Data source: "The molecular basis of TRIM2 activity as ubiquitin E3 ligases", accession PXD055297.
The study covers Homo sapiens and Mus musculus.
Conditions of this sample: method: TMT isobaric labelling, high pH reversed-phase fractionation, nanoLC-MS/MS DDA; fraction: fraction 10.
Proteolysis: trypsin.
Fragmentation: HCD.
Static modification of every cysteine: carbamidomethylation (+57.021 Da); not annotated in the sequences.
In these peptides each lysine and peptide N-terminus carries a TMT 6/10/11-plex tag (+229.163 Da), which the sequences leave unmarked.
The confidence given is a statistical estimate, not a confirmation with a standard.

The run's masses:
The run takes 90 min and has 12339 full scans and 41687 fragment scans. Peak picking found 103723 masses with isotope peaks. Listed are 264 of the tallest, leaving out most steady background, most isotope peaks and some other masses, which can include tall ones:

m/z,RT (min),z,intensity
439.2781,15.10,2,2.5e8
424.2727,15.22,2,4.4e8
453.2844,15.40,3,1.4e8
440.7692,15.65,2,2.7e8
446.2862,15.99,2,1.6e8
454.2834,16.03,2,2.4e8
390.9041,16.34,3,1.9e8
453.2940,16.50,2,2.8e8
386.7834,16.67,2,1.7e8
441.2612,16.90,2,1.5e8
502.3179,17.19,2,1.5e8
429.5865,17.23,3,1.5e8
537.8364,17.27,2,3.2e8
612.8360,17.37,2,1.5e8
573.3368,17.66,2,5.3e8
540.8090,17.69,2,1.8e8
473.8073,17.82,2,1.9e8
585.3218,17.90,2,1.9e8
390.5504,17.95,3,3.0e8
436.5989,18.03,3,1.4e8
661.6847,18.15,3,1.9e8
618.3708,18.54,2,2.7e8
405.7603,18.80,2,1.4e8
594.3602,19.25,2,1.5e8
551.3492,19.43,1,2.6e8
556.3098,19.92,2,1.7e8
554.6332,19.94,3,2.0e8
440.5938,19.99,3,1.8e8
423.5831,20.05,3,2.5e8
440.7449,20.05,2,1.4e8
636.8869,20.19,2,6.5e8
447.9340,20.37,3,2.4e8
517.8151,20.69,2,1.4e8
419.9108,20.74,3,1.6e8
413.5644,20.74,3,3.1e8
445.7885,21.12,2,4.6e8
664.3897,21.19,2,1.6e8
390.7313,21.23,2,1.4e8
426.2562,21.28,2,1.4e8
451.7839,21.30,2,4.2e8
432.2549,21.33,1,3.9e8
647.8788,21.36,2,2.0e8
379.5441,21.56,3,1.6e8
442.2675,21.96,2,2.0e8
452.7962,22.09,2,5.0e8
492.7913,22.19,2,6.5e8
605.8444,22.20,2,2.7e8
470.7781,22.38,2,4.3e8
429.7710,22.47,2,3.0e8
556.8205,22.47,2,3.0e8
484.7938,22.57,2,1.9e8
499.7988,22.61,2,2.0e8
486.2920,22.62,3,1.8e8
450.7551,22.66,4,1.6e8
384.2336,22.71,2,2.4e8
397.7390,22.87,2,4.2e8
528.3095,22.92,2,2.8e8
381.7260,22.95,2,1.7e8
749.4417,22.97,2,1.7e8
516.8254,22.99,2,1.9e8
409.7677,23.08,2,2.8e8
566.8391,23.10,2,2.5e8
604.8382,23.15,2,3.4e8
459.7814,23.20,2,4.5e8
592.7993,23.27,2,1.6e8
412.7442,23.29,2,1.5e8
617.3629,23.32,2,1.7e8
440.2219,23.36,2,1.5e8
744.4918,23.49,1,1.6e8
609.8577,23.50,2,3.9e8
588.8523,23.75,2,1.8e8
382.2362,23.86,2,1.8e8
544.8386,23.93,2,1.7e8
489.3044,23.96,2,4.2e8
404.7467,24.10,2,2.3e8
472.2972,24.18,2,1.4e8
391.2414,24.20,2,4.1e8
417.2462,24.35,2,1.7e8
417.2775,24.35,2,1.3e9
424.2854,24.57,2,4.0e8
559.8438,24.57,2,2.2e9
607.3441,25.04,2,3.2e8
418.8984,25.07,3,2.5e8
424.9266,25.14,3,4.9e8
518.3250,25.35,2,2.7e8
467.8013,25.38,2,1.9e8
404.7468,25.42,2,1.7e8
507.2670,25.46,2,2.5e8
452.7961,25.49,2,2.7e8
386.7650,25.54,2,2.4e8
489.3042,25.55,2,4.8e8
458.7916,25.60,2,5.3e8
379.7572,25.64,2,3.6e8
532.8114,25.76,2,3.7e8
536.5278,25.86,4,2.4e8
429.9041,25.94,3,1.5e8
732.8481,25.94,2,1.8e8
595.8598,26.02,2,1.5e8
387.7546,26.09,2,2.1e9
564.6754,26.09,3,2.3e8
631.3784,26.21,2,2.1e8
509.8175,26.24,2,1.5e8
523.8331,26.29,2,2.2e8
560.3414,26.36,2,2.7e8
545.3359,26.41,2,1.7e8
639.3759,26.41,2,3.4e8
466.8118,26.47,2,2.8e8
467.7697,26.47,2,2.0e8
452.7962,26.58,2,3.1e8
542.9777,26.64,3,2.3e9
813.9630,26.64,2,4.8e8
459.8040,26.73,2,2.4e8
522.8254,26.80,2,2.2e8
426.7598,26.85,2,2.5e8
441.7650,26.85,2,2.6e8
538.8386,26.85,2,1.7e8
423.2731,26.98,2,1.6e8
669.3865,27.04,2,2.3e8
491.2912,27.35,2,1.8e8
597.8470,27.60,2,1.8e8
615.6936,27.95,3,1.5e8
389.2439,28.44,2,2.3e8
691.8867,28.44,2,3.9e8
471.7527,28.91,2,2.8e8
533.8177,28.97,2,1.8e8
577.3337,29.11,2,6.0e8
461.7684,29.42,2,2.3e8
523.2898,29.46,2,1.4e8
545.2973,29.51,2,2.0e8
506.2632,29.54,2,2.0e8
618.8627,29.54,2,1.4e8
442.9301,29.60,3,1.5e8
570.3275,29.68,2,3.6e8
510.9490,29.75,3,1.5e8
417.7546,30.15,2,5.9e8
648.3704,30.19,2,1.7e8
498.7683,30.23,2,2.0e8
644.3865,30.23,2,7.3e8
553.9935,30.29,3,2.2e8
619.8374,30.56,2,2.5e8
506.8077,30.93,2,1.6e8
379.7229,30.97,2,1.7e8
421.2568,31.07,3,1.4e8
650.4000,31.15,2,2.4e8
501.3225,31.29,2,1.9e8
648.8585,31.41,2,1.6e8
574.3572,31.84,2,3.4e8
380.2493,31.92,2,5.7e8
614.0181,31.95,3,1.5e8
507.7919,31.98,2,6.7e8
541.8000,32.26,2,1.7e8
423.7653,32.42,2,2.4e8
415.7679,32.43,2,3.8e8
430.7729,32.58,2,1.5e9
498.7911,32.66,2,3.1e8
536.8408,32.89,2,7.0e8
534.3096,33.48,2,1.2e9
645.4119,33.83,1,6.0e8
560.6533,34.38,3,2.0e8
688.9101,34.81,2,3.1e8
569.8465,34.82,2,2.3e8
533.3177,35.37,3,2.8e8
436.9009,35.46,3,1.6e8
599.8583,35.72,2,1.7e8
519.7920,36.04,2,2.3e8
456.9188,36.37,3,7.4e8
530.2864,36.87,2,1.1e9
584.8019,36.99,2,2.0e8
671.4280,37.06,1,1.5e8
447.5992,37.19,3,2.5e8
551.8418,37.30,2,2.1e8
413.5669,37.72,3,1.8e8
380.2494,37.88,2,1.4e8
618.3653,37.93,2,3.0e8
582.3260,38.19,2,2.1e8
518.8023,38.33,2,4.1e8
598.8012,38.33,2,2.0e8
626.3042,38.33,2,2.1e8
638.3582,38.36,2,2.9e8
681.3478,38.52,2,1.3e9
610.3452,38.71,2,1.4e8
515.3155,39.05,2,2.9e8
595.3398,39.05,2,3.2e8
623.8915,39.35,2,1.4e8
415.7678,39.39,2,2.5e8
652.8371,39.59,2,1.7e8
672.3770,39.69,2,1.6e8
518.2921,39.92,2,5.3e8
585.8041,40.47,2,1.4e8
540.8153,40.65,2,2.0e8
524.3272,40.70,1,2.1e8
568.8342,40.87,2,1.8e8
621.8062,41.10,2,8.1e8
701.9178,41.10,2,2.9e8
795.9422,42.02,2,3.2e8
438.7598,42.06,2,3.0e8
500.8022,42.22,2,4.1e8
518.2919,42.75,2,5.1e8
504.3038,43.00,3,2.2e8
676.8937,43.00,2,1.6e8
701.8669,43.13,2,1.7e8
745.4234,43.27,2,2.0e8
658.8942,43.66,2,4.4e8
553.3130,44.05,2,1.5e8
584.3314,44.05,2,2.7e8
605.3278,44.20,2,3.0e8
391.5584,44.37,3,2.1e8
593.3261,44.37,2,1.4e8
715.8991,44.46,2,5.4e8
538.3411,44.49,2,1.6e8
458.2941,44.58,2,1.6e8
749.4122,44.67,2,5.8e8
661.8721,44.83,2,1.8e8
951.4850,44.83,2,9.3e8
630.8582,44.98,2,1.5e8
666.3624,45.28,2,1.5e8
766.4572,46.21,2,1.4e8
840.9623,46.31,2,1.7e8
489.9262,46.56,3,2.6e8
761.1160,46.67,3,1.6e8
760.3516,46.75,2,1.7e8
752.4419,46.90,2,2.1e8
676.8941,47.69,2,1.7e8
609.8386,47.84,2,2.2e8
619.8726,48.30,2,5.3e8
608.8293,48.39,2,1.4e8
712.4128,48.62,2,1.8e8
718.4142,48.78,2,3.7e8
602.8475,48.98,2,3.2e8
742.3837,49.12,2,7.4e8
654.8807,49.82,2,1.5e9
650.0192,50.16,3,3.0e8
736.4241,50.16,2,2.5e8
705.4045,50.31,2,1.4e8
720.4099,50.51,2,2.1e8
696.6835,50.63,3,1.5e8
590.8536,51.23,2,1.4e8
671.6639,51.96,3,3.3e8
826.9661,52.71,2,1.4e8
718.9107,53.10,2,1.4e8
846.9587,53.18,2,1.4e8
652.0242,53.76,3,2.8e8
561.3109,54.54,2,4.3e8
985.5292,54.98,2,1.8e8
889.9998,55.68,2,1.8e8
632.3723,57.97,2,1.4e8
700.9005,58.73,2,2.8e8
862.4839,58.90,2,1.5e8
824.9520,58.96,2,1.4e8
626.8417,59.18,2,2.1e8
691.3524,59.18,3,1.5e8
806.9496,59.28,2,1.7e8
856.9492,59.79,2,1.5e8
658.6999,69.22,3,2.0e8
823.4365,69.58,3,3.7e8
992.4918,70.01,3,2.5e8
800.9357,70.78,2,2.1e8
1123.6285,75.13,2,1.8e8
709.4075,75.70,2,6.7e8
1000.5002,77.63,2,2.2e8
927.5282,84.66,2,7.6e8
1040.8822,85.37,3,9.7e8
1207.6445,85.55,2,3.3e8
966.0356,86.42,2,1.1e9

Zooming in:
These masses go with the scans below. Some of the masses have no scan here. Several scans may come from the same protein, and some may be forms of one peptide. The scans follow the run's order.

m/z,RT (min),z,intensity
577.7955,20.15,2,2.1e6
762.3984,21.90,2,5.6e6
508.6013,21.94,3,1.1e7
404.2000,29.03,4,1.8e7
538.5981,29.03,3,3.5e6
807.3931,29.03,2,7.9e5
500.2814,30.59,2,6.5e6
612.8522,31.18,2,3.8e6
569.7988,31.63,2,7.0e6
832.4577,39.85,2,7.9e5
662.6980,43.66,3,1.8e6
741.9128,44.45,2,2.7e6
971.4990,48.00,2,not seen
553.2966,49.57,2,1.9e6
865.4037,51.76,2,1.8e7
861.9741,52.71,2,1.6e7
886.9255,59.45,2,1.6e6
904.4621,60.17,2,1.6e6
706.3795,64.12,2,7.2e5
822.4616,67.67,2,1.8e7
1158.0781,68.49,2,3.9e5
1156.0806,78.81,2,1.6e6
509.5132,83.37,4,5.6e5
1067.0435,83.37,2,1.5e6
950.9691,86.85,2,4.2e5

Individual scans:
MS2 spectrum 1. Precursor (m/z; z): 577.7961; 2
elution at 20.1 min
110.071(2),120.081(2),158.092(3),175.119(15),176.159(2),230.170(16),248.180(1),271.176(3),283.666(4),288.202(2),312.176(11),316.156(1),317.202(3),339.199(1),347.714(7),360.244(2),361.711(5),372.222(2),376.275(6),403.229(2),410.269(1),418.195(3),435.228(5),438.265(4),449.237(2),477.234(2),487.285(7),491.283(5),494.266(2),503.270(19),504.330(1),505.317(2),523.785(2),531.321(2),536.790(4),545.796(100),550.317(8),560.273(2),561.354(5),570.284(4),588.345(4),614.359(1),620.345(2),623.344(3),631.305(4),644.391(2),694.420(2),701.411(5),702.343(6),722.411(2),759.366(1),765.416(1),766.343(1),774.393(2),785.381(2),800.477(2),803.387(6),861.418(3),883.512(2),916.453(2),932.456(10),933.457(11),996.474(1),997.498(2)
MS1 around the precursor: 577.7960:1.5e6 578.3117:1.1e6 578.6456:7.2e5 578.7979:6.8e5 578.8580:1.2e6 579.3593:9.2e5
Suggested sequence: SCM[+15.9949]AATLR 0.90
Labelled peaks: y_1-NH3 (158.09); y_1 (175.12); cleaved tag (230.17); y_2-NH3 (271.18); y_2 (288.20); b_1 (317.20); y_3-NH3 (372.22); a_2 (449.24); b_2 (477.23); y_5 (531.32); parent-CH4SO^2 (545.80); b_3-CH4SO (560.27); y_6-CH4SO (614.36); b_4-CH4SO (631.31); b_5-CH4SO (702.34); b_5 (766.34); y_7-CH4SO (774.39); b_6-CH4SO (803.39)

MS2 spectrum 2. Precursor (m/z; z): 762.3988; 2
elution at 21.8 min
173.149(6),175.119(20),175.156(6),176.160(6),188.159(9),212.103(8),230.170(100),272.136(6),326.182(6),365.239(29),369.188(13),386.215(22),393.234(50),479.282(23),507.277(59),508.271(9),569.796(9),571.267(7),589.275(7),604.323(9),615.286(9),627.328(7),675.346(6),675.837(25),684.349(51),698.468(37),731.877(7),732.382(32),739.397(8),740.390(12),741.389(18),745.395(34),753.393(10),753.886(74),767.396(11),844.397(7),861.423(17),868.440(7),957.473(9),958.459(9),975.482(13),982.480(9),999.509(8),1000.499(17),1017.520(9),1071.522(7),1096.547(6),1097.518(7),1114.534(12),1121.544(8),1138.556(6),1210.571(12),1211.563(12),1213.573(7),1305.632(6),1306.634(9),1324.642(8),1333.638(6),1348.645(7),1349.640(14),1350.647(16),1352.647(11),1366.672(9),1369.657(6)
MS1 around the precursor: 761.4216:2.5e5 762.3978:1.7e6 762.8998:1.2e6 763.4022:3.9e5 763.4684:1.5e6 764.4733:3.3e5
Suggested sequence: YNPYTNRPNR 0.99
Labelled peaks: y_1 (175.12); int(NP) (212.10); cleaved tag (230.17); y_2-NH3 (272.14); a_1 (365.24); y_3-NH3 (369.19); y_3 (386.22); b_1 (393.23); a_2 (479.28); b_2 (507.28); b_7^2 (569.80); b_3 (604.32); b_9^2 (675.35); y_6-H2O (739.40); parent-H2O^2 (753.39); parent-NH3^2 (753.89); b_4 (767.40); b_5 (868.44); b_6 (982.48); y_8-H2O (999.51); y_8-NH3 (1000.50); y_8 (1017.52); y_9-NH3 (1114.53)

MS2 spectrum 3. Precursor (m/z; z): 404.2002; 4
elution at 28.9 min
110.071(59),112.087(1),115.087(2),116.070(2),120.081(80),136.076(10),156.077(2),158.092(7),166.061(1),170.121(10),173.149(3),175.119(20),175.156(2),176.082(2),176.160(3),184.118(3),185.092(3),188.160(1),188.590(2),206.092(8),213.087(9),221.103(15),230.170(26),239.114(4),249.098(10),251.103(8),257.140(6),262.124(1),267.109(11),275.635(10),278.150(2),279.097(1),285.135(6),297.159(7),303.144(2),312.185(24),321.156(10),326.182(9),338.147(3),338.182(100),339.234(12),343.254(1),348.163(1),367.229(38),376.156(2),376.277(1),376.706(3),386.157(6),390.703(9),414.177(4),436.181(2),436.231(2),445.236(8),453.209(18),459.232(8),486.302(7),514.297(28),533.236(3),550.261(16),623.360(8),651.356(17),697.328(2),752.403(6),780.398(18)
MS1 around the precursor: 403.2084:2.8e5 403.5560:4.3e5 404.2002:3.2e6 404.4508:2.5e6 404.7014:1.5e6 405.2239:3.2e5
Suggested sequence: HFHEHFPDYR 0.99
Labelled peaks: imm H (110.07); imm R-NH3 (112.09); imm F (120.08); imm Y (136.08); y_1-NH3 (158.09); y_1 (175.12); b_1^2 (184.12); int(PD-CO) (185.09); int(PD) (213.09); cleaved tag (230.17); int(HE-CO) (239.11); int(HE-H2O) (249.10); int(DY-CO) (251.10); int(FH-CO) (257.14); int(HE) (267.11); y_4^2 (275.64); int(DY) (279.10); int(FH) (285.14); y_2-NH3 (321.16); b_3^2 (326.18); y_2 (338.18); a_1 (339.23); b_1 (367.23); b_4^2 (390.70); int(FHE) (414.18); y_3-NH3 (436.18); y_3 (453.21); b_5^2 (459.23); a_2 (486.30); b_2 (514.30); y_4-NH3 (533.24); y_4 (550.26); a_3 (623.36); b_3 (651.36); y_5 (697.33); a_4 (752.40); b_4 (780.40)

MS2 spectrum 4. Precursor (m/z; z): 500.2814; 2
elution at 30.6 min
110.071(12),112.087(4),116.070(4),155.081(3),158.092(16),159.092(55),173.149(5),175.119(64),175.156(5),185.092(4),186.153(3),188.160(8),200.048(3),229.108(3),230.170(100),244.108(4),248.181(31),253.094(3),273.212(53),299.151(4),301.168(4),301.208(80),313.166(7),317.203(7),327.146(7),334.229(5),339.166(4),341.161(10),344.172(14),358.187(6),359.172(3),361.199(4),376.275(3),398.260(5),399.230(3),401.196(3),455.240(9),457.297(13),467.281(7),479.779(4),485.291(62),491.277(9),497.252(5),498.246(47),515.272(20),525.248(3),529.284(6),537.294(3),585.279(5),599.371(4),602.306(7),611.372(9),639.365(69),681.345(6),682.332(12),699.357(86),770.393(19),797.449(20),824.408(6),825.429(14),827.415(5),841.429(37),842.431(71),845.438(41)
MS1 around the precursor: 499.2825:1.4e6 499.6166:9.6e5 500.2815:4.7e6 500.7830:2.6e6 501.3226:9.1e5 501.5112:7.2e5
Suggested sequence: APSPGWR 0.95
Labelled peaks: imm R-NH3 (112.09); int(PG) (155.08); y_1-NH3 (158.09); imm W (159.09); y_1 (175.12); int(PS) (185.09); cleaved tag (230.17); int(GW) (244.11); a_1 (273.21); b_1 (301.21); int(PSPG) (339.17); int(PGW) (341.16); y_2-NH3 (344.17); y_2 (361.20); b_2 (398.26); y_3-NH3 (401.20); a_3 (457.30); b_3-H2O (467.28); b_3 (485.29); parent-H2O^2 (491.28); y_4-NH3 (498.25); y_4 (515.27); int(PSPGW) (525.25); y_5-NH3 (585.28); y_5 (602.31); a_5 (611.37); b_5 (639.37); y_6-H2O (681.35); y_6-NH3 (682.33); y_6 (699.36)

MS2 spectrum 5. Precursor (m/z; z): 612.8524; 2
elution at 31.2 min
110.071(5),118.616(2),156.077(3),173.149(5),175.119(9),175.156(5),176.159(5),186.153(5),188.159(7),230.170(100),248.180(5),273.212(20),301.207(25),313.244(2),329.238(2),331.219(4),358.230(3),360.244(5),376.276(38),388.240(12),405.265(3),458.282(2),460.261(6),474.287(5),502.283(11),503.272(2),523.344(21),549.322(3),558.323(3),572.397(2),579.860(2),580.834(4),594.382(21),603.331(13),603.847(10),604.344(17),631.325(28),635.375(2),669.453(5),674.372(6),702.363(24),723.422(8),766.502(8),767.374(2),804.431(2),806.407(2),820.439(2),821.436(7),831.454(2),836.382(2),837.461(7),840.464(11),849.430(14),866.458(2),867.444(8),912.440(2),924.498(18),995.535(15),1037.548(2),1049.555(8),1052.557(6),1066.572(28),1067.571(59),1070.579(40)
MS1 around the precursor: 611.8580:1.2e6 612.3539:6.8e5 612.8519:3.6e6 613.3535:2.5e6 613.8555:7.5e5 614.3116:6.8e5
Suggested sequence: ASNEAFK 0.99
Labelled peaks: cleaved tag (230.17); a_1 (273.21); b_1 (301.21); a_2 (360.24); y_1 (376.28); b_2 (388.24); a_3 (474.29); b_3 (502.28); y_2 (523.34); y_3 (594.38); a_4 (603.33); parent-H2O^2 (603.85); parent-NH3^2 (604.34); b_4 (631.33); a_5 (674.37); b_5 (702.36); y_4 (723.42); y_5-NH3 (820.44); a_6 (821.44); y_5 (837.46); b_6 (849.43); y_6 (924.50)

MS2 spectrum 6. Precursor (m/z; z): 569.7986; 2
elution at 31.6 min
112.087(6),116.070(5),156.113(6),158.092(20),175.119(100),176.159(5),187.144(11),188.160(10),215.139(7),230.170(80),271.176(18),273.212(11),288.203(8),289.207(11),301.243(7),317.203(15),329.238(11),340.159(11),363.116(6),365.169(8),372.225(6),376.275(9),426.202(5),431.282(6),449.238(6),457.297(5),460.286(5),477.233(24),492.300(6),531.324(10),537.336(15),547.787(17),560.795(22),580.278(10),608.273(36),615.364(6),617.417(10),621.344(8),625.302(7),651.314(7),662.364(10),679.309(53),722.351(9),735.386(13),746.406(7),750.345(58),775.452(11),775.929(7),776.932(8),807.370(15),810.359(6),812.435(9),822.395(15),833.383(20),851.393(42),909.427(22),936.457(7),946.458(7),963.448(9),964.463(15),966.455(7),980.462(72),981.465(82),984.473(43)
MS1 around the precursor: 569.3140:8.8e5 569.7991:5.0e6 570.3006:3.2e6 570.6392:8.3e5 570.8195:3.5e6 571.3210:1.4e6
Compared with scan 1, the neutral mass is about 16.00 Da lighter. Recurring here: that scan's b_1, b_2, y_1, y_2 and y_5. Moved by the same mass: that scan's b_5 to 750.35.
Suggested sequence: SCMAATLR 0.99
Labelled peaks: imm R-NH3 (112.09); y_1-NH3 (158.09); y_1 (175.12); int(TL-CO) (187.14); int(TL) (215.14); cleaved tag (230.17); y_2-NH3 (271.18); y_2 (288.20); a_1 (289.21); b_1 (317.20); int(CMA) (363.12); y_3-NH3 (372.23); a_2 (449.24); y_4 (460.29); b_2 (477.23); y_5 (531.32); parent-H2O^2 (560.80); a_3 (580.28); b_3 (608.27); a_4 (651.31); y_6 (662.36); b_4 (679.31); a_5 (722.35); b_5 (750.35); y_7 (822.40); b_6-H2O (833.38); b_6 (851.39)

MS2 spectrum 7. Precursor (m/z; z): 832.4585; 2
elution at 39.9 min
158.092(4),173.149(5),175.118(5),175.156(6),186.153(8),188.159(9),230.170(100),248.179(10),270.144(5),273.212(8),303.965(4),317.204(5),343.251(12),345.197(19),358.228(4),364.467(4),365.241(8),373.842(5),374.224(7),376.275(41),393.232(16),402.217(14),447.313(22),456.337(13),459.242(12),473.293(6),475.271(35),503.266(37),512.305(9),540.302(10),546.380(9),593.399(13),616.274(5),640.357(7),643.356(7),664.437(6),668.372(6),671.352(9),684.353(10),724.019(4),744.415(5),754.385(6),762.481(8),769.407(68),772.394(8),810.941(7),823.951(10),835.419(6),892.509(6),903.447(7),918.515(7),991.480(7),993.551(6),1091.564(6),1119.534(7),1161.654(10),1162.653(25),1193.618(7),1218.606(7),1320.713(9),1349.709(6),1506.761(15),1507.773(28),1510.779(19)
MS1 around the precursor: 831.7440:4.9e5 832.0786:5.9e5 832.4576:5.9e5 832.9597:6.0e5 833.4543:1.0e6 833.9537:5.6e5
Suggested sequence: DGTPATMSQVAK 0.99
Labelled peaks: cleaved tag (230.17); int(TPA) (270.14); a_1 (317.20); b_1 (345.20); a_2 (374.22); y_1 (376.28); b_2 (402.22); y_2 (447.31); a_3 (475.27); b_3 (503.27); y_3 (546.38); int(PATMSQ) (616.27); a_5 (643.36); b_5 (671.35); b_6-H2O (754.39); b_6 (772.39); parent-NH3^2 (823.95); y_6 (892.51); b_7 (903.45); y_7 (993.55); y_9 (1161.65)

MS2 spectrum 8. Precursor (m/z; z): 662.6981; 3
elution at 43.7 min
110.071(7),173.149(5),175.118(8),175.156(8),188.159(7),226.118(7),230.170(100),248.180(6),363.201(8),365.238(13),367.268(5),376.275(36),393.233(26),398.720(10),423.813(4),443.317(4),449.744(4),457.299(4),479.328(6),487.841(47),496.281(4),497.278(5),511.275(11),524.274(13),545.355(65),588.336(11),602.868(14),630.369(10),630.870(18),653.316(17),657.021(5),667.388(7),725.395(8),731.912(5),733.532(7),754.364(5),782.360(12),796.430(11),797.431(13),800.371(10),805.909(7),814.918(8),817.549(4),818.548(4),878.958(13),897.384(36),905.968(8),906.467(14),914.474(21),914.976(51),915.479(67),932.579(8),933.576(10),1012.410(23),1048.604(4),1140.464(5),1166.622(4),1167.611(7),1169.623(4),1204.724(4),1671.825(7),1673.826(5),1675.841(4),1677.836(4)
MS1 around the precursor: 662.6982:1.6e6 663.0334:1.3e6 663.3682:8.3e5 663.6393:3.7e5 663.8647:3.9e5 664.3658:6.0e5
Suggested sequence: YMEEN[+0.9840]DQLKK 0.99
Labelled peaks: cleaved tag (230.17); a_1 (365.24); y_2^2 (367.27); y_1 (376.28); b_1 (393.23); y_3^2 (423.81); y_4-NH3^2 (479.33); y_4^2 (487.84); a_2 (496.28); b_2 (524.27); y_5^2 (545.36); y_6^2 (602.87); b_3 (653.32); parent-NH3^3 (657.02); y_7^2 (667.39); y_8^2 (731.91); y_2 (733.53); a_4 (754.36); b_4 (782.36); y_9^2 (797.43); b_9^2 (805.91); b_5 (897.38); b_6 (1012.41); b_7 (1140.46); y_6 (1204.72)

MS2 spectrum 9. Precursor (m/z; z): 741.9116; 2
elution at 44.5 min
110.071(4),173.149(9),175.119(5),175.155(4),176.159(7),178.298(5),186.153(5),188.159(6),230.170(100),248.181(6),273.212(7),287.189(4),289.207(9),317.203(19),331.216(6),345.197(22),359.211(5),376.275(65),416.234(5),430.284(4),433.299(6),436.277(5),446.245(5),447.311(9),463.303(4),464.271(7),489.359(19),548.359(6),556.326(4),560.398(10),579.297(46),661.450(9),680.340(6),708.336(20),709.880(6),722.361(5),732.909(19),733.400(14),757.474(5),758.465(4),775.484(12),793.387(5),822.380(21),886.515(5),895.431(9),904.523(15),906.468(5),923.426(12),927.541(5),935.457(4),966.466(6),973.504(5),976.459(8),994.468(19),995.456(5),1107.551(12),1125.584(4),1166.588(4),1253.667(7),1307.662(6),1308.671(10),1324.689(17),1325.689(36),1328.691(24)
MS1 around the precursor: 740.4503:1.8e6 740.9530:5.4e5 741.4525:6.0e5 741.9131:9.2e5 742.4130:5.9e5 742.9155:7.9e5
Suggested sequence: SFDENTAIK 0.99
Labelled peaks: cleaved tag (230.17); a_1 (289.21); b_1 (317.20); y_1 (376.28); a_2 (436.28); b_2 (464.27); y_2 (489.36); y_3 (560.40); b_3 (579.30); y_4 (661.45); a_4 (680.34); b_4 (708.34); parent-H2O^2 (732.91); parent-NH3^2 (733.40); y_5-H2O (757.47); y_5-NH3 (758.47); y_5 (775.48); b_5 (822.38); y_6-H2O (886.52); a_6 (895.43); y_6 (904.52); b_6 (923.43); a_7 (966.47); b_7-H2O (976.46); b_7 (994.47); b_8 (1107.55)

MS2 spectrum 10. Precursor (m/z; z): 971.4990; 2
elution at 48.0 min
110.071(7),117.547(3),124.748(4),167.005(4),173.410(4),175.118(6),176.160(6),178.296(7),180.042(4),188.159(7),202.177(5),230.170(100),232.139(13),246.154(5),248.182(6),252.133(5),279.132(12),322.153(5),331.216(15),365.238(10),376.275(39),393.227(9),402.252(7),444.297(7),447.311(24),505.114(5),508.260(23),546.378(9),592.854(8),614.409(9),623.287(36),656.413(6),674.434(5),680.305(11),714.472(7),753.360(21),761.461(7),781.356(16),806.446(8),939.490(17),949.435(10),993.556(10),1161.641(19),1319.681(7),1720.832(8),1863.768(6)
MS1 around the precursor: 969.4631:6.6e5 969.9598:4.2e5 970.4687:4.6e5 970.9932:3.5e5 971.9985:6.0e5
Against scan 7, this peptide measures about 278.08 Da heavier. Recurring here: that scan's y_1, y_2, y_3, y_7 and y_9. Shifted by that mass: that scan's b_1 to 623.29 (b_3 here), b_2 to 680.31 (b_4 here), b_3 to 781.36 (b_5 here), b_5 to 949.44 (b_7 here).
Suggested sequence: YDDGTPATMSQVAK 0.99
Labelled peaks: cleaved tag (230.17); a_1 (365.24); y_1 (376.28); b_1 (393.23); y_2 (447.31); b_2 (508.26); y_3 (546.38); b_3 (623.29); y_4 (674.43); b_4 (680.31); a_5 (753.36); y_5 (761.46); b_5 (781.36); b_7 (949.44); y_7 (993.56); y_9 (1161.64)

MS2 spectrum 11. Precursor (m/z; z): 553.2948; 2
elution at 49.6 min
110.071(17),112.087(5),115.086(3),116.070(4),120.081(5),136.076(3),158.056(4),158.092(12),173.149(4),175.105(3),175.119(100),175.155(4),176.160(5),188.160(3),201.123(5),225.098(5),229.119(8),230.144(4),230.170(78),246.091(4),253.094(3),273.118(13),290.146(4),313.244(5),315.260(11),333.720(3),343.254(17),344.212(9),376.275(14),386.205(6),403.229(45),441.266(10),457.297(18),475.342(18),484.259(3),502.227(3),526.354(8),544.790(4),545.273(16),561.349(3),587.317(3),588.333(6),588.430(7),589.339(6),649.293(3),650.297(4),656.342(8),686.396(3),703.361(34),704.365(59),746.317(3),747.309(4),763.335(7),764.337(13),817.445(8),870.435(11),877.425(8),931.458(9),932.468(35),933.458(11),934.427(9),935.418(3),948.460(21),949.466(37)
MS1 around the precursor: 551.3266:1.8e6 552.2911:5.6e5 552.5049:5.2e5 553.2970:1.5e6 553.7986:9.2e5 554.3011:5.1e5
Suggested sequence: LNMDLDR 0.99
Labelled peaks: imm R-NH3 (112.09); y_1-NH3 (158.09); y_1 (175.12); cleaved tag (230.17); y_2-NH3 (273.12); y_2 (290.15); a_1 (315.26); b_1 (343.25); y_3-NH3 (386.21); y_3 (403.23); b_2 (457.30); parent-NH3^2 (544.79); b_3 (588.33); y_5 (649.29); b_4 (703.36); y_6-NH3 (746.32); y_6 (763.34)

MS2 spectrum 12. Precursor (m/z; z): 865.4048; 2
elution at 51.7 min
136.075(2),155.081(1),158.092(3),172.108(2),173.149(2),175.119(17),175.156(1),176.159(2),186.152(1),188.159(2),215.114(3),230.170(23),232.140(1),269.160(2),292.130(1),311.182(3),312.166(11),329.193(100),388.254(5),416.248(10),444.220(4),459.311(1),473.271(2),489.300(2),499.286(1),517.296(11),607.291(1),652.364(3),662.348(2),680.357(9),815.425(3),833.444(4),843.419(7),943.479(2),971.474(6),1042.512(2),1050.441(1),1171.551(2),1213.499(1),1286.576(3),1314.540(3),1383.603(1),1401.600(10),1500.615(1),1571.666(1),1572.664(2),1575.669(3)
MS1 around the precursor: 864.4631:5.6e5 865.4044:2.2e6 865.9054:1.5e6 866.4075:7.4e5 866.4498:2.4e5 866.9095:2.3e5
Suggested sequence: WTYYQAEDDPGR 0.99
Labelled peaks: imm Y (136.08); int(PG) (155.08); y_1-NH3 (158.09); y_1 (175.12); y_2-NH3 (215.11); cleaved tag (230.17); y_2 (232.14); int(YQ) (292.13); y_3-H2O (311.18); y_3-NH3 (312.17); y_3 (329.19); a_1 (388.25); b_1 (416.25); y_4 (444.22); a_2 (489.30); b_2-H2O (499.29); b_2 (517.30); a_3 (652.36); b_3-H2O (662.35); b_3 (680.36); a_4 (815.43); b_4 (843.42); a_5 (943.48); b_5 (971.47); b_6 (1042.51); y_9 (1050.44); b_7 (1171.55); y_10 (1213.50); b_8 (1286.58); y_11 (1314.54); b_9-H2O (1383.60); b_9 (1401.60)

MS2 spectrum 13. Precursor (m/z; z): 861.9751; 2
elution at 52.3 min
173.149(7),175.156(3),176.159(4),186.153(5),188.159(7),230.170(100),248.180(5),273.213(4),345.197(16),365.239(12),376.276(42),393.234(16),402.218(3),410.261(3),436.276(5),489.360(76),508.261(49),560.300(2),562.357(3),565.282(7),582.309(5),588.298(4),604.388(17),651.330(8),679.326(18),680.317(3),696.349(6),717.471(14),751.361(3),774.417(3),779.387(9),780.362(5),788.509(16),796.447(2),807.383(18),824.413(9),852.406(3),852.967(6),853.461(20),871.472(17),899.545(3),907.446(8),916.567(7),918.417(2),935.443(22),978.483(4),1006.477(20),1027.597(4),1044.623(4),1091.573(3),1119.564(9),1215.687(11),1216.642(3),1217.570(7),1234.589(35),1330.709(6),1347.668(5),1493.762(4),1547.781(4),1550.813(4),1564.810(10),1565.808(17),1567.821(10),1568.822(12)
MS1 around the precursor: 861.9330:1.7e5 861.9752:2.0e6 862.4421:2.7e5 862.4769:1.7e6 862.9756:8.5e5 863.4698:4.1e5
Suggested sequence: YDGNQQALDLK 0.99
Labelled peaks: cleaved tag (230.17); a_1 (365.24); y_1 (376.28); b_1 (393.23); y_2 (489.36); b_2 (508.26); b_3 (565.28); y_3 (604.39); a_4 (651.33); b_4 (679.33); y_4 (717.47); a_5 (779.39); y_5 (788.51); b_5 (807.38); parent-H2O^2 (852.97); parent-NH3^2 (853.46); y_6-NH3 (899.55); a_6 (907.45); y_6 (916.57); b_6-NH3 (918.42); b_6 (935.44); a_7 (978.48); b_7 (1006.48); y_7-NH3 (1027.60); y_7 (1044.62); a_8 (1091.57); b_8 (1119.56); y_9 (1215.69); b_9-NH3 (1217.57); b_9 (1234.59); y_10 (1330.71); b_10 (1347.67)

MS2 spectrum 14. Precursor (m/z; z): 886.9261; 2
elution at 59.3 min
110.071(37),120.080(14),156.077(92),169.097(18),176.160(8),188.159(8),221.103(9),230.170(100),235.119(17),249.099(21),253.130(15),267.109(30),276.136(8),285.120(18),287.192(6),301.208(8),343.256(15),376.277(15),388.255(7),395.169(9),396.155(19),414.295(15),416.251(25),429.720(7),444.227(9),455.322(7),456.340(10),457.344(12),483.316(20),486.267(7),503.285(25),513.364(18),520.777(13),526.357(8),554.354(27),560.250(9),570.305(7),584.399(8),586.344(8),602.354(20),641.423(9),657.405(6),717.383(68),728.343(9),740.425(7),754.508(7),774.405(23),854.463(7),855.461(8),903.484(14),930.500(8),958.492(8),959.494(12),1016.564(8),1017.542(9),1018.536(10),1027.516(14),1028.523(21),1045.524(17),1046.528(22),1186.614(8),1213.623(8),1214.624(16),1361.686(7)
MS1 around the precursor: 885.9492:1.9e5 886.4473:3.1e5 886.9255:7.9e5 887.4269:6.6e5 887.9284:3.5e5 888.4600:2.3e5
Suggested sequence: WSVDGPSSPAFQEH 0.99
Labelled peaks: imm H (110.07); imm F (120.08); y_1 (156.08); int(PA) (169.10); cleaved tag (230.17); y_2-H2O (267.11); int(FQ) (276.14); y_2 (285.12); a_1 (388.26); y_3-H2O (395.17); y_3-NH3 (396.16); b_1 (416.25); int(PAFQ) (444.23); b_2 (503.29); y_4 (560.25); b_3 (602.35); b_4 (717.38); y_6 (728.34); b_5 (774.41); a_7 (930.50); b_7 (958.49); b_8-H2O (1027.52); b_8 (1045.52); b_8+i (1046.53); b_10 (1213.62)

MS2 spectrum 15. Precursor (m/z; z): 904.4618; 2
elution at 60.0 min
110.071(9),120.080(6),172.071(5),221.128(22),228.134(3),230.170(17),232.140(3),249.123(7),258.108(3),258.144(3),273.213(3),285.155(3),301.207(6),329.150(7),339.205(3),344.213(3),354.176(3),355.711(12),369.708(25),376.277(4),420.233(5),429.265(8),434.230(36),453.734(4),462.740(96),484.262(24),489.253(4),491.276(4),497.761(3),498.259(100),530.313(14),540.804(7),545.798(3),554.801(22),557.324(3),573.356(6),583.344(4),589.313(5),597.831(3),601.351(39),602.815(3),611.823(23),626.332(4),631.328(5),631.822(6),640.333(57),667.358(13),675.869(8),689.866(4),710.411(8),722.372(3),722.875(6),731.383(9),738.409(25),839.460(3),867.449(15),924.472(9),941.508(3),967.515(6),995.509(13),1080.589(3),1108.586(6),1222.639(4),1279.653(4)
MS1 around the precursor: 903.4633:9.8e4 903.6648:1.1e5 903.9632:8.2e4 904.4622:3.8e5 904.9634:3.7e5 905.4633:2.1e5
Suggested sequence: AQTAHEGALNGVTFY 0.99
Labelled peaks: imm H (110.07); imm F (120.08); int(NG) (172.07); int(TF-CO) (221.13); int(LN) (228.13); cleaved tag (230.17); int(TF) (249.12); int(EGA) (258.11); int(GVT) (258.14); a_1 (273.21); int(LNG) (285.16); b_1 (301.21); y_2 (329.15); b_2 (429.27); b_7-H2O^2 (453.73); b_7^2 (462.74); b_8-H2O^2 (489.25); b_8^2 (498.26); b_3 (530.31); b_9-H2O^2 (545.80); b_9^2 (554.80); a_4 (573.36); b_4-H2O (583.34); b_4 (601.35); b_10-H2O^2 (602.82); b_10^2 (611.82); b_11-H2O^2 (631.33); b_11-NH3^2 (631.82); b_11^2 (640.33); b_12^2 (689.87); a_5 (710.41); b_13-H2O^2 (731.38); b_5 (738.41); a_6 (839.46); b_6 (867.45); b_7 (924.47); a_8 (967.52); b_8 (995.51); b_9 (1108.59); b_10 (1222.64); b_11 (1279.65)

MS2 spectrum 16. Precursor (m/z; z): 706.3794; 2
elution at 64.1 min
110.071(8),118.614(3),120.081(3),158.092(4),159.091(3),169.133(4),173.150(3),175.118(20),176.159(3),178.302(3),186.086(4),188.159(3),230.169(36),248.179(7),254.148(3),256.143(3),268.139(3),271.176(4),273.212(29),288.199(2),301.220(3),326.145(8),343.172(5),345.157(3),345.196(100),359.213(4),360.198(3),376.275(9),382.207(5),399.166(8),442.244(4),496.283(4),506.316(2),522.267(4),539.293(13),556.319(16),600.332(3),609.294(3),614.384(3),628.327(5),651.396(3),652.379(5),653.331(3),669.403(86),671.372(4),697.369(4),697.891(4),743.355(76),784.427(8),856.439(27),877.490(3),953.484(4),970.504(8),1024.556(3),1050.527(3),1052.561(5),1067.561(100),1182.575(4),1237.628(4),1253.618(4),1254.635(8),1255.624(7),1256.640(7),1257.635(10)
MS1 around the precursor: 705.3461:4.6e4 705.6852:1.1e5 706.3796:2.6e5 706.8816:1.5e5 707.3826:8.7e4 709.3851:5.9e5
Suggested sequence: DPWDLPVGQR 0.99
Labelled peaks: y_1-NH3 (158.09); imm W (159.09); y_1 (175.12); int(GQ) (186.09); cleaved tag (230.17); int(PVG) (254.15); y_3-NH3 (343.17); b_1 (345.20); y_3 (360.20); int(PVGQ) (382.21); int(PWD) (399.17); b_2 (442.24); y_5-NH3 (539.29); y_5 (556.32); a_3 (600.33); b_3 (628.33); y_6-NH3 (652.38); y_6 (669.40); parent-H2O^2 (697.37); b_4 (743.36); y_7 (784.43); b_5 (856.44); b_6 (953.48); y_8 (970.50); y_9-NH3 (1050.53); b_7 (1052.56); y_9 (1067.56); b_9 (1237.63)

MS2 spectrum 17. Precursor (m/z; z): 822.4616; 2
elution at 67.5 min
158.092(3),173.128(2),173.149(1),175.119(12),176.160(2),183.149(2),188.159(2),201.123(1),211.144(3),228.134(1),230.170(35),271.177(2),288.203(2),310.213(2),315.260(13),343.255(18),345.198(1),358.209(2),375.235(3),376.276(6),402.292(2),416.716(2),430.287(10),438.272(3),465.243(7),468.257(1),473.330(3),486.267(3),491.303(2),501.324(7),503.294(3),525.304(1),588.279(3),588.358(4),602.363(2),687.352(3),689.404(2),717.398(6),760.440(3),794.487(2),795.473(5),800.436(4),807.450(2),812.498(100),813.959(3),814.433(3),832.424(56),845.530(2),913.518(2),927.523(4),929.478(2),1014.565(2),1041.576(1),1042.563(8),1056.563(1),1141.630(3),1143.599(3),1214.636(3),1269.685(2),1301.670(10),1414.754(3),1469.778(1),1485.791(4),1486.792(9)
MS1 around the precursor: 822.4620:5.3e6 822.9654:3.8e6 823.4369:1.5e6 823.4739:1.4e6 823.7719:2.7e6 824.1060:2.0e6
Suggested sequence: LSASEDPLVQSLR 0.99
Labelled peaks: y_1-NH3 (158.09); int(SL-CO) (173.13); y_1 (175.12); int(PL-CO) (183.15); int(SL) (201.12); int(PL) (211.14); int(VQ) (228.13); cleaved tag (230.17); y_2-NH3 (271.18); y_2 (288.20); int(PLV) (310.21); a_1 (315.26); b_1 (343.26); y_3-NH3 (358.21); y_3 (375.24); a_2 (402.29); b_2 (430.29); int(PLVQ) (438.27); a_3 (473.33); y_4-NH3 (486.27); b_3 (501.32); y_4 (503.29); int(PLVQS) (525.30); b_4 (588.36); y_5 (602.36); a_5 (689.40); b_5 (717.40); y_7-H2O (794.49); y_7-NH3 (795.47); y_7 (812.50); b_6 (832.42); y_8 (927.52); b_7 (929.48); a_8 (1014.57); b_8 (1042.56); y_9 (1056.56); b_9 (1141.63); y_10 (1143.60); y_11 (1214.64); b_10 (1269.69); y_12 (1301.67)

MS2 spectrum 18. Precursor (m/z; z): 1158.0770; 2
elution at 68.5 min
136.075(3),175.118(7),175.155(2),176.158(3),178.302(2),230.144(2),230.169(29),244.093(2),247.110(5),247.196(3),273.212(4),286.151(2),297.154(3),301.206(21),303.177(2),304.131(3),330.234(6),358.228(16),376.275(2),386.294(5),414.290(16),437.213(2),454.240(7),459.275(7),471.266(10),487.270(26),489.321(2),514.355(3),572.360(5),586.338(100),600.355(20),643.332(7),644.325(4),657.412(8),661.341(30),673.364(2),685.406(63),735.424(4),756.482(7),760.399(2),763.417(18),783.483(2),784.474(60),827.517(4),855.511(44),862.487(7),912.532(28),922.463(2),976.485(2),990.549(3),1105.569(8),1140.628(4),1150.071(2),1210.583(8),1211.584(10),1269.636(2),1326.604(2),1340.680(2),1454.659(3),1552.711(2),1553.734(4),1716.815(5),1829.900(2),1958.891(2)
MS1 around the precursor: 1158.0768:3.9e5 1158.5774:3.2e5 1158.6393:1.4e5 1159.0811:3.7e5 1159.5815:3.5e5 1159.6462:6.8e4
Suggested sequence: QELYVQDYASIDW[+3.9949]PAQR 0.90
Labelled peaks: imm Y (136.08); y_1 (175.12); cleaved tag (230.17); y_2-NH3 (286.15); int(PAQ) (297.15); y_2 (303.18); a_1 (330.23); b_1 (358.23); y_4-NH3 (454.24); a_2 (459.28); y_4 (471.27); b_2 (487.27); a_3 (572.36); b_3 (600.36); y_5 (661.34); a_4 (735.42); b_4 (763.42); b_5 (862.49); y_8 (976.49); b_6 (990.55); b_7 (1105.57); y_10 (1210.58); y_10+i (1211.58)

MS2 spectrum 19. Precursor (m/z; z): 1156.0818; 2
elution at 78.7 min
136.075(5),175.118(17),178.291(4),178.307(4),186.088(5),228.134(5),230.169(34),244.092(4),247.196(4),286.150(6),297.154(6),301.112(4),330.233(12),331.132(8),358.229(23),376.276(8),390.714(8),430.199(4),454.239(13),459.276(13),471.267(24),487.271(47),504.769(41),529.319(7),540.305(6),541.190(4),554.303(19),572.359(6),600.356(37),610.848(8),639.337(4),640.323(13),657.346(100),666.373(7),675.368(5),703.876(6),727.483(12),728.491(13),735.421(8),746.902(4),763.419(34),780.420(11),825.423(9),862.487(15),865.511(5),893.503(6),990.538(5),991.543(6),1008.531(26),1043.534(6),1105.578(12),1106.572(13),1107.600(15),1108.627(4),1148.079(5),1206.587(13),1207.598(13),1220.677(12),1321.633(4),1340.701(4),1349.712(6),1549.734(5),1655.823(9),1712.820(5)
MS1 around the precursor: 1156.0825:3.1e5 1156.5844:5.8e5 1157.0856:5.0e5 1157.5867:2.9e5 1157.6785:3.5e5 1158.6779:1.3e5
Relative to scan 18, the neutral mass is about 3.99 Da lighter. Shared peaks include scan 18's b_2, b_3, b_4, b_5, b_6, b_7, y_1 and y_4. Shifted by that mass: that scan's y_5 to 657.35, y_10 to 1206.59.
Suggested sequence: QELYVQDYASIDWPAQR 0.99
Labelled peaks: imm Y (136.08); y_1 (175.12); int(VQ) (228.13); cleaved tag (230.17); int(QD) (244.09); y_2-NH3 (286.15); int(PAQ) (297.15); a_1 (330.23); b_1 (358.23); y_4-NH3 (454.24); a_2 (459.28); y_4 (471.27); b_2 (487.27); a_3 (572.36); b_3 (600.36); y_5-NH3 (640.32); y_5 (657.35); a_4 (735.42); b_4 (763.42); b_5 (862.49); b_6 (990.54); y_9 (1043.53); b_7 (1105.58); b_7+i (1106.57); y_10 (1206.59); y_10+i (1207.60)

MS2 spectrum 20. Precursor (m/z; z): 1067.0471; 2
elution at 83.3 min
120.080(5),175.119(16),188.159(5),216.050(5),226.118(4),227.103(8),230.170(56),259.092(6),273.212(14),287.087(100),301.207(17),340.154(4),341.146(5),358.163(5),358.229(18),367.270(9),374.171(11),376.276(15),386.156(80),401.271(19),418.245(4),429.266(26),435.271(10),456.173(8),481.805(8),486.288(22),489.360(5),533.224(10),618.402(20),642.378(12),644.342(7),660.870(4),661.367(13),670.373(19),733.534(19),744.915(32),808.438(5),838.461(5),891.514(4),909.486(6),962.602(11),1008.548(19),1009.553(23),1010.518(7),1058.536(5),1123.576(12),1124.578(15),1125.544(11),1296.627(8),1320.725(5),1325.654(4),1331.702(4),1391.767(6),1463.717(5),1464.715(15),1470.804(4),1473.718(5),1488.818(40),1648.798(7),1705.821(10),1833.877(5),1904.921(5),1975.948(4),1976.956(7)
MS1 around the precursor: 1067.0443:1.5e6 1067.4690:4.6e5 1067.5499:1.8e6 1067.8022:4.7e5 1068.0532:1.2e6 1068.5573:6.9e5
Suggested sequence: AGAGPSPAGDDVTFPEFLR 0.99
Labelled peaks: imm F (120.08); y_1 (175.12); int(AGP) (226.12); cleaved tag (230.17); a_1 (273.21); b_1 (301.21); int(PAGD) (341.15); b_2 (358.23); int(FPE) (374.17); a_3 (401.27); y_3-NH3 (418.25); b_3 (429.27); y_3 (435.27); int(PAGDD) (456.17); b_4 (486.29); a_6 (642.38); y_5-NH3 (644.34); y_5 (661.37); b_6 (670.37); y_6 (808.44); b_8 (838.46); y_7 (909.49); y_8 (1008.55); y_8+i (1009.55); b_10 (1010.52); parent-NH3^2 (1058.54); y_9 (1123.58); y_9+i (1124.58); b_11 (1125.54); b_13 (1325.65); y_13 (1463.72)

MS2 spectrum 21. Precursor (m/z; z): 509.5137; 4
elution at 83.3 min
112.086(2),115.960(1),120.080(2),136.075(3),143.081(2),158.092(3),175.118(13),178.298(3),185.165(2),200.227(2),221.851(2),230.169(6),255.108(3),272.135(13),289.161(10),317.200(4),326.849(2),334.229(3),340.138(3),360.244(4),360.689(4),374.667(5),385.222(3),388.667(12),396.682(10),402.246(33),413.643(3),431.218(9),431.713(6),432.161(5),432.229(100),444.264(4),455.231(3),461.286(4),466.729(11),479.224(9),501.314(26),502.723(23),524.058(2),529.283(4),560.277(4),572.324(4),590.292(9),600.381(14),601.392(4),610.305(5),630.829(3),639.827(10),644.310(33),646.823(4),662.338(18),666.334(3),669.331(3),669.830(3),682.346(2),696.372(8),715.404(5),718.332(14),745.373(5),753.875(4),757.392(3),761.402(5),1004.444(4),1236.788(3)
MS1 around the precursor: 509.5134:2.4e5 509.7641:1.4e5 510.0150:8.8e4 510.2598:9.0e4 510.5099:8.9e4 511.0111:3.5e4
Suggested sequence: SDPDLVAQNIDVVLNR + a calcium ion in place of two protons (+37.947 Da) (site open) 0.90
Labelled peaks: imm R-NH3 (112.09); y_1-NH3 (158.09); y_1 (175.12); cleaved tag (230.17); y_2-NH3 (272.14); y_2 (289.16); b_1 (317.20); y_3-NH3 (385.22); y_3 (402.25); b_2 (432.23); y_4 (501.31); b_3 (529.28); y_10^2 (590.29); y_5 (600.38); y_11^2 (639.83); b_4 (644.31); y_12^2 (696.37); y_13-NH3^2 (745.37); y_13^2 (753.88); b_5 (757.39)

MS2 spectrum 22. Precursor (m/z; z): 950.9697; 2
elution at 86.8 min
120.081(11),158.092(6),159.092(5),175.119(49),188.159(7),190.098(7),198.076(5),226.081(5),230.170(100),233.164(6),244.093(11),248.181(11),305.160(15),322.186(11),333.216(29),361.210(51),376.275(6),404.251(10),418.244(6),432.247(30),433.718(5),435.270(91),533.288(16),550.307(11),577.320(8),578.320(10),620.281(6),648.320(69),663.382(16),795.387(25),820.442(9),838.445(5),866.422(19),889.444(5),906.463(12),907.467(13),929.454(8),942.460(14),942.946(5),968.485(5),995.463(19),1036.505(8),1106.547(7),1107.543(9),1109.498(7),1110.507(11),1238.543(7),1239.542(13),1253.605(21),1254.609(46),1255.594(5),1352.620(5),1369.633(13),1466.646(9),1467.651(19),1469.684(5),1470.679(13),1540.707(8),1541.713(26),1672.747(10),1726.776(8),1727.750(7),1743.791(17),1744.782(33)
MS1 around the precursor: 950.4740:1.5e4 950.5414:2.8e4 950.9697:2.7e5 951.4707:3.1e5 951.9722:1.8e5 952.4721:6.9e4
Suggested sequence: MATDFAENELDLFR 0.99
Labelled peaks: imm F (120.08); y_1-NH3 (158.09); y_1 (175.12); int(EN-H2O) (226.08); cleaved tag (230.17); int(EN) (244.09); y_2-NH3 (305.16); y_2 (322.19); a_1 (333.22); b_1 (361.21); a_2 (404.25); y_3-NH3 (418.24); b_2 (432.25); y_3 (435.27); b_3 (533.29); y_4 (550.31); b_4 (648.32); y_5 (663.38); b_5 (795.39); b_6 (866.42); y_7-NH3 (889.44); y_7 (906.46); y_7+i (907.47); parent-NH3^2 (942.46); b_7 (995.46); y_9 (1106.55); y_9+i (1107.54); b_8 (1109.50); b_9 (1238.54); y_10 (1253.61); b_11 (1466.65); y_12 (1469.68); y_13 (1540.71)

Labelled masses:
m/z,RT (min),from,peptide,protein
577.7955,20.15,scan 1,SCM[+15.9949]AATLR,Nxf1
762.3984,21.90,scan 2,YNPYTNRPNR,Nxf1
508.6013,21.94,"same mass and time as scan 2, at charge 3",YNPYTNRPNR,Nxf1
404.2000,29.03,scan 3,HFHEHFPDYR,Lss
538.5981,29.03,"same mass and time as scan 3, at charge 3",HFHEHFPDYR,Lss
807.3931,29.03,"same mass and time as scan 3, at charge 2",HFHEHFPDYR,Lss
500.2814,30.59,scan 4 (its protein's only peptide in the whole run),APSPGWR,Mblac2 (rests on one peptide)
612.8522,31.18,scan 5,ASNEAFK,Bcap31
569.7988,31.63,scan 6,SCMAATLR,Nxf1
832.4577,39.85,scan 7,DGTPATMSQVAK,Cyc1
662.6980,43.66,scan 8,YMEEN[+0.9840]DQLKK,Bcap31
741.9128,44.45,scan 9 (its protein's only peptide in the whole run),SFDENTAIK,Nrk (rests on one peptide)
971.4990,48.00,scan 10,YDDGTPATMSQVAK,Cyc1
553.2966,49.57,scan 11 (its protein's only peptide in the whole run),LNMDLDR,Wapl (rests on one peptide)
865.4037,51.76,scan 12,WTYYQAEDDPGR,Lss
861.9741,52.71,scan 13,YDGNQQALDLK,Nxf1
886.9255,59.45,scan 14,WSVDGPSSPAFQEH,Lss
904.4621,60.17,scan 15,AQTAHEGALNGVTFY,Lss
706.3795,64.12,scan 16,DPWDLPVGQR,Chst14
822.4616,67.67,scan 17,LSASEDPLVQSLR,Lss
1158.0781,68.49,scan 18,QELYVQDYASIDW[+3.9949]PAQR,Lss
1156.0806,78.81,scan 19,QELYVQDYASIDWPAQR,Lss
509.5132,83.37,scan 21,"SDPDLVAQNIDVVLNR and a calcium ion in place of two protons (+37.947 Da), position not fixed by the fragments",Nxf1
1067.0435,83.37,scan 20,AGAGPSPAGDDVTFPEFLR,Chst14
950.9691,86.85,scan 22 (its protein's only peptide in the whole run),MATDFAENELDLFR,Nsmce1 (rests on one peptide)

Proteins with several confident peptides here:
- Scans 1, 2, 6, 13 and 21: 4 peptides of Nuclear RNA export factor 1 (Nxf1, Q99JX7). These scans cover residues 71-80, 219-229, 233-248 and 250-257 of its 618 residues.
- Scans 3, 12, 14, 15, 17, 18 and 19: 6 peptides of Lanosterol synthase (Lss, Q8BLN5). These scans cover residues 36-47, 71-85, 249-278, 349-362 and 544-553 of its 733 residues.
- Scans 5 and 8: 2 peptides of B-cell receptor-associated protein 31 (Bcap31, Q61335). These scans cover residues 131-137 and 150-159 of its 245 residues.
- Scans 7 and 10: 2 peptides of Cytochrome c1, heme protein, mitochondrial (Cyc1, Q9D0M3). These scans cover residues 255-268 of its 325 residues.
- Scans 16 and 20: 2 peptides of Carbohydrate sulfotransferase 14 (Chst14, Q80V53). These scans cover residues 125-134 and 247-265 of its 376 residues.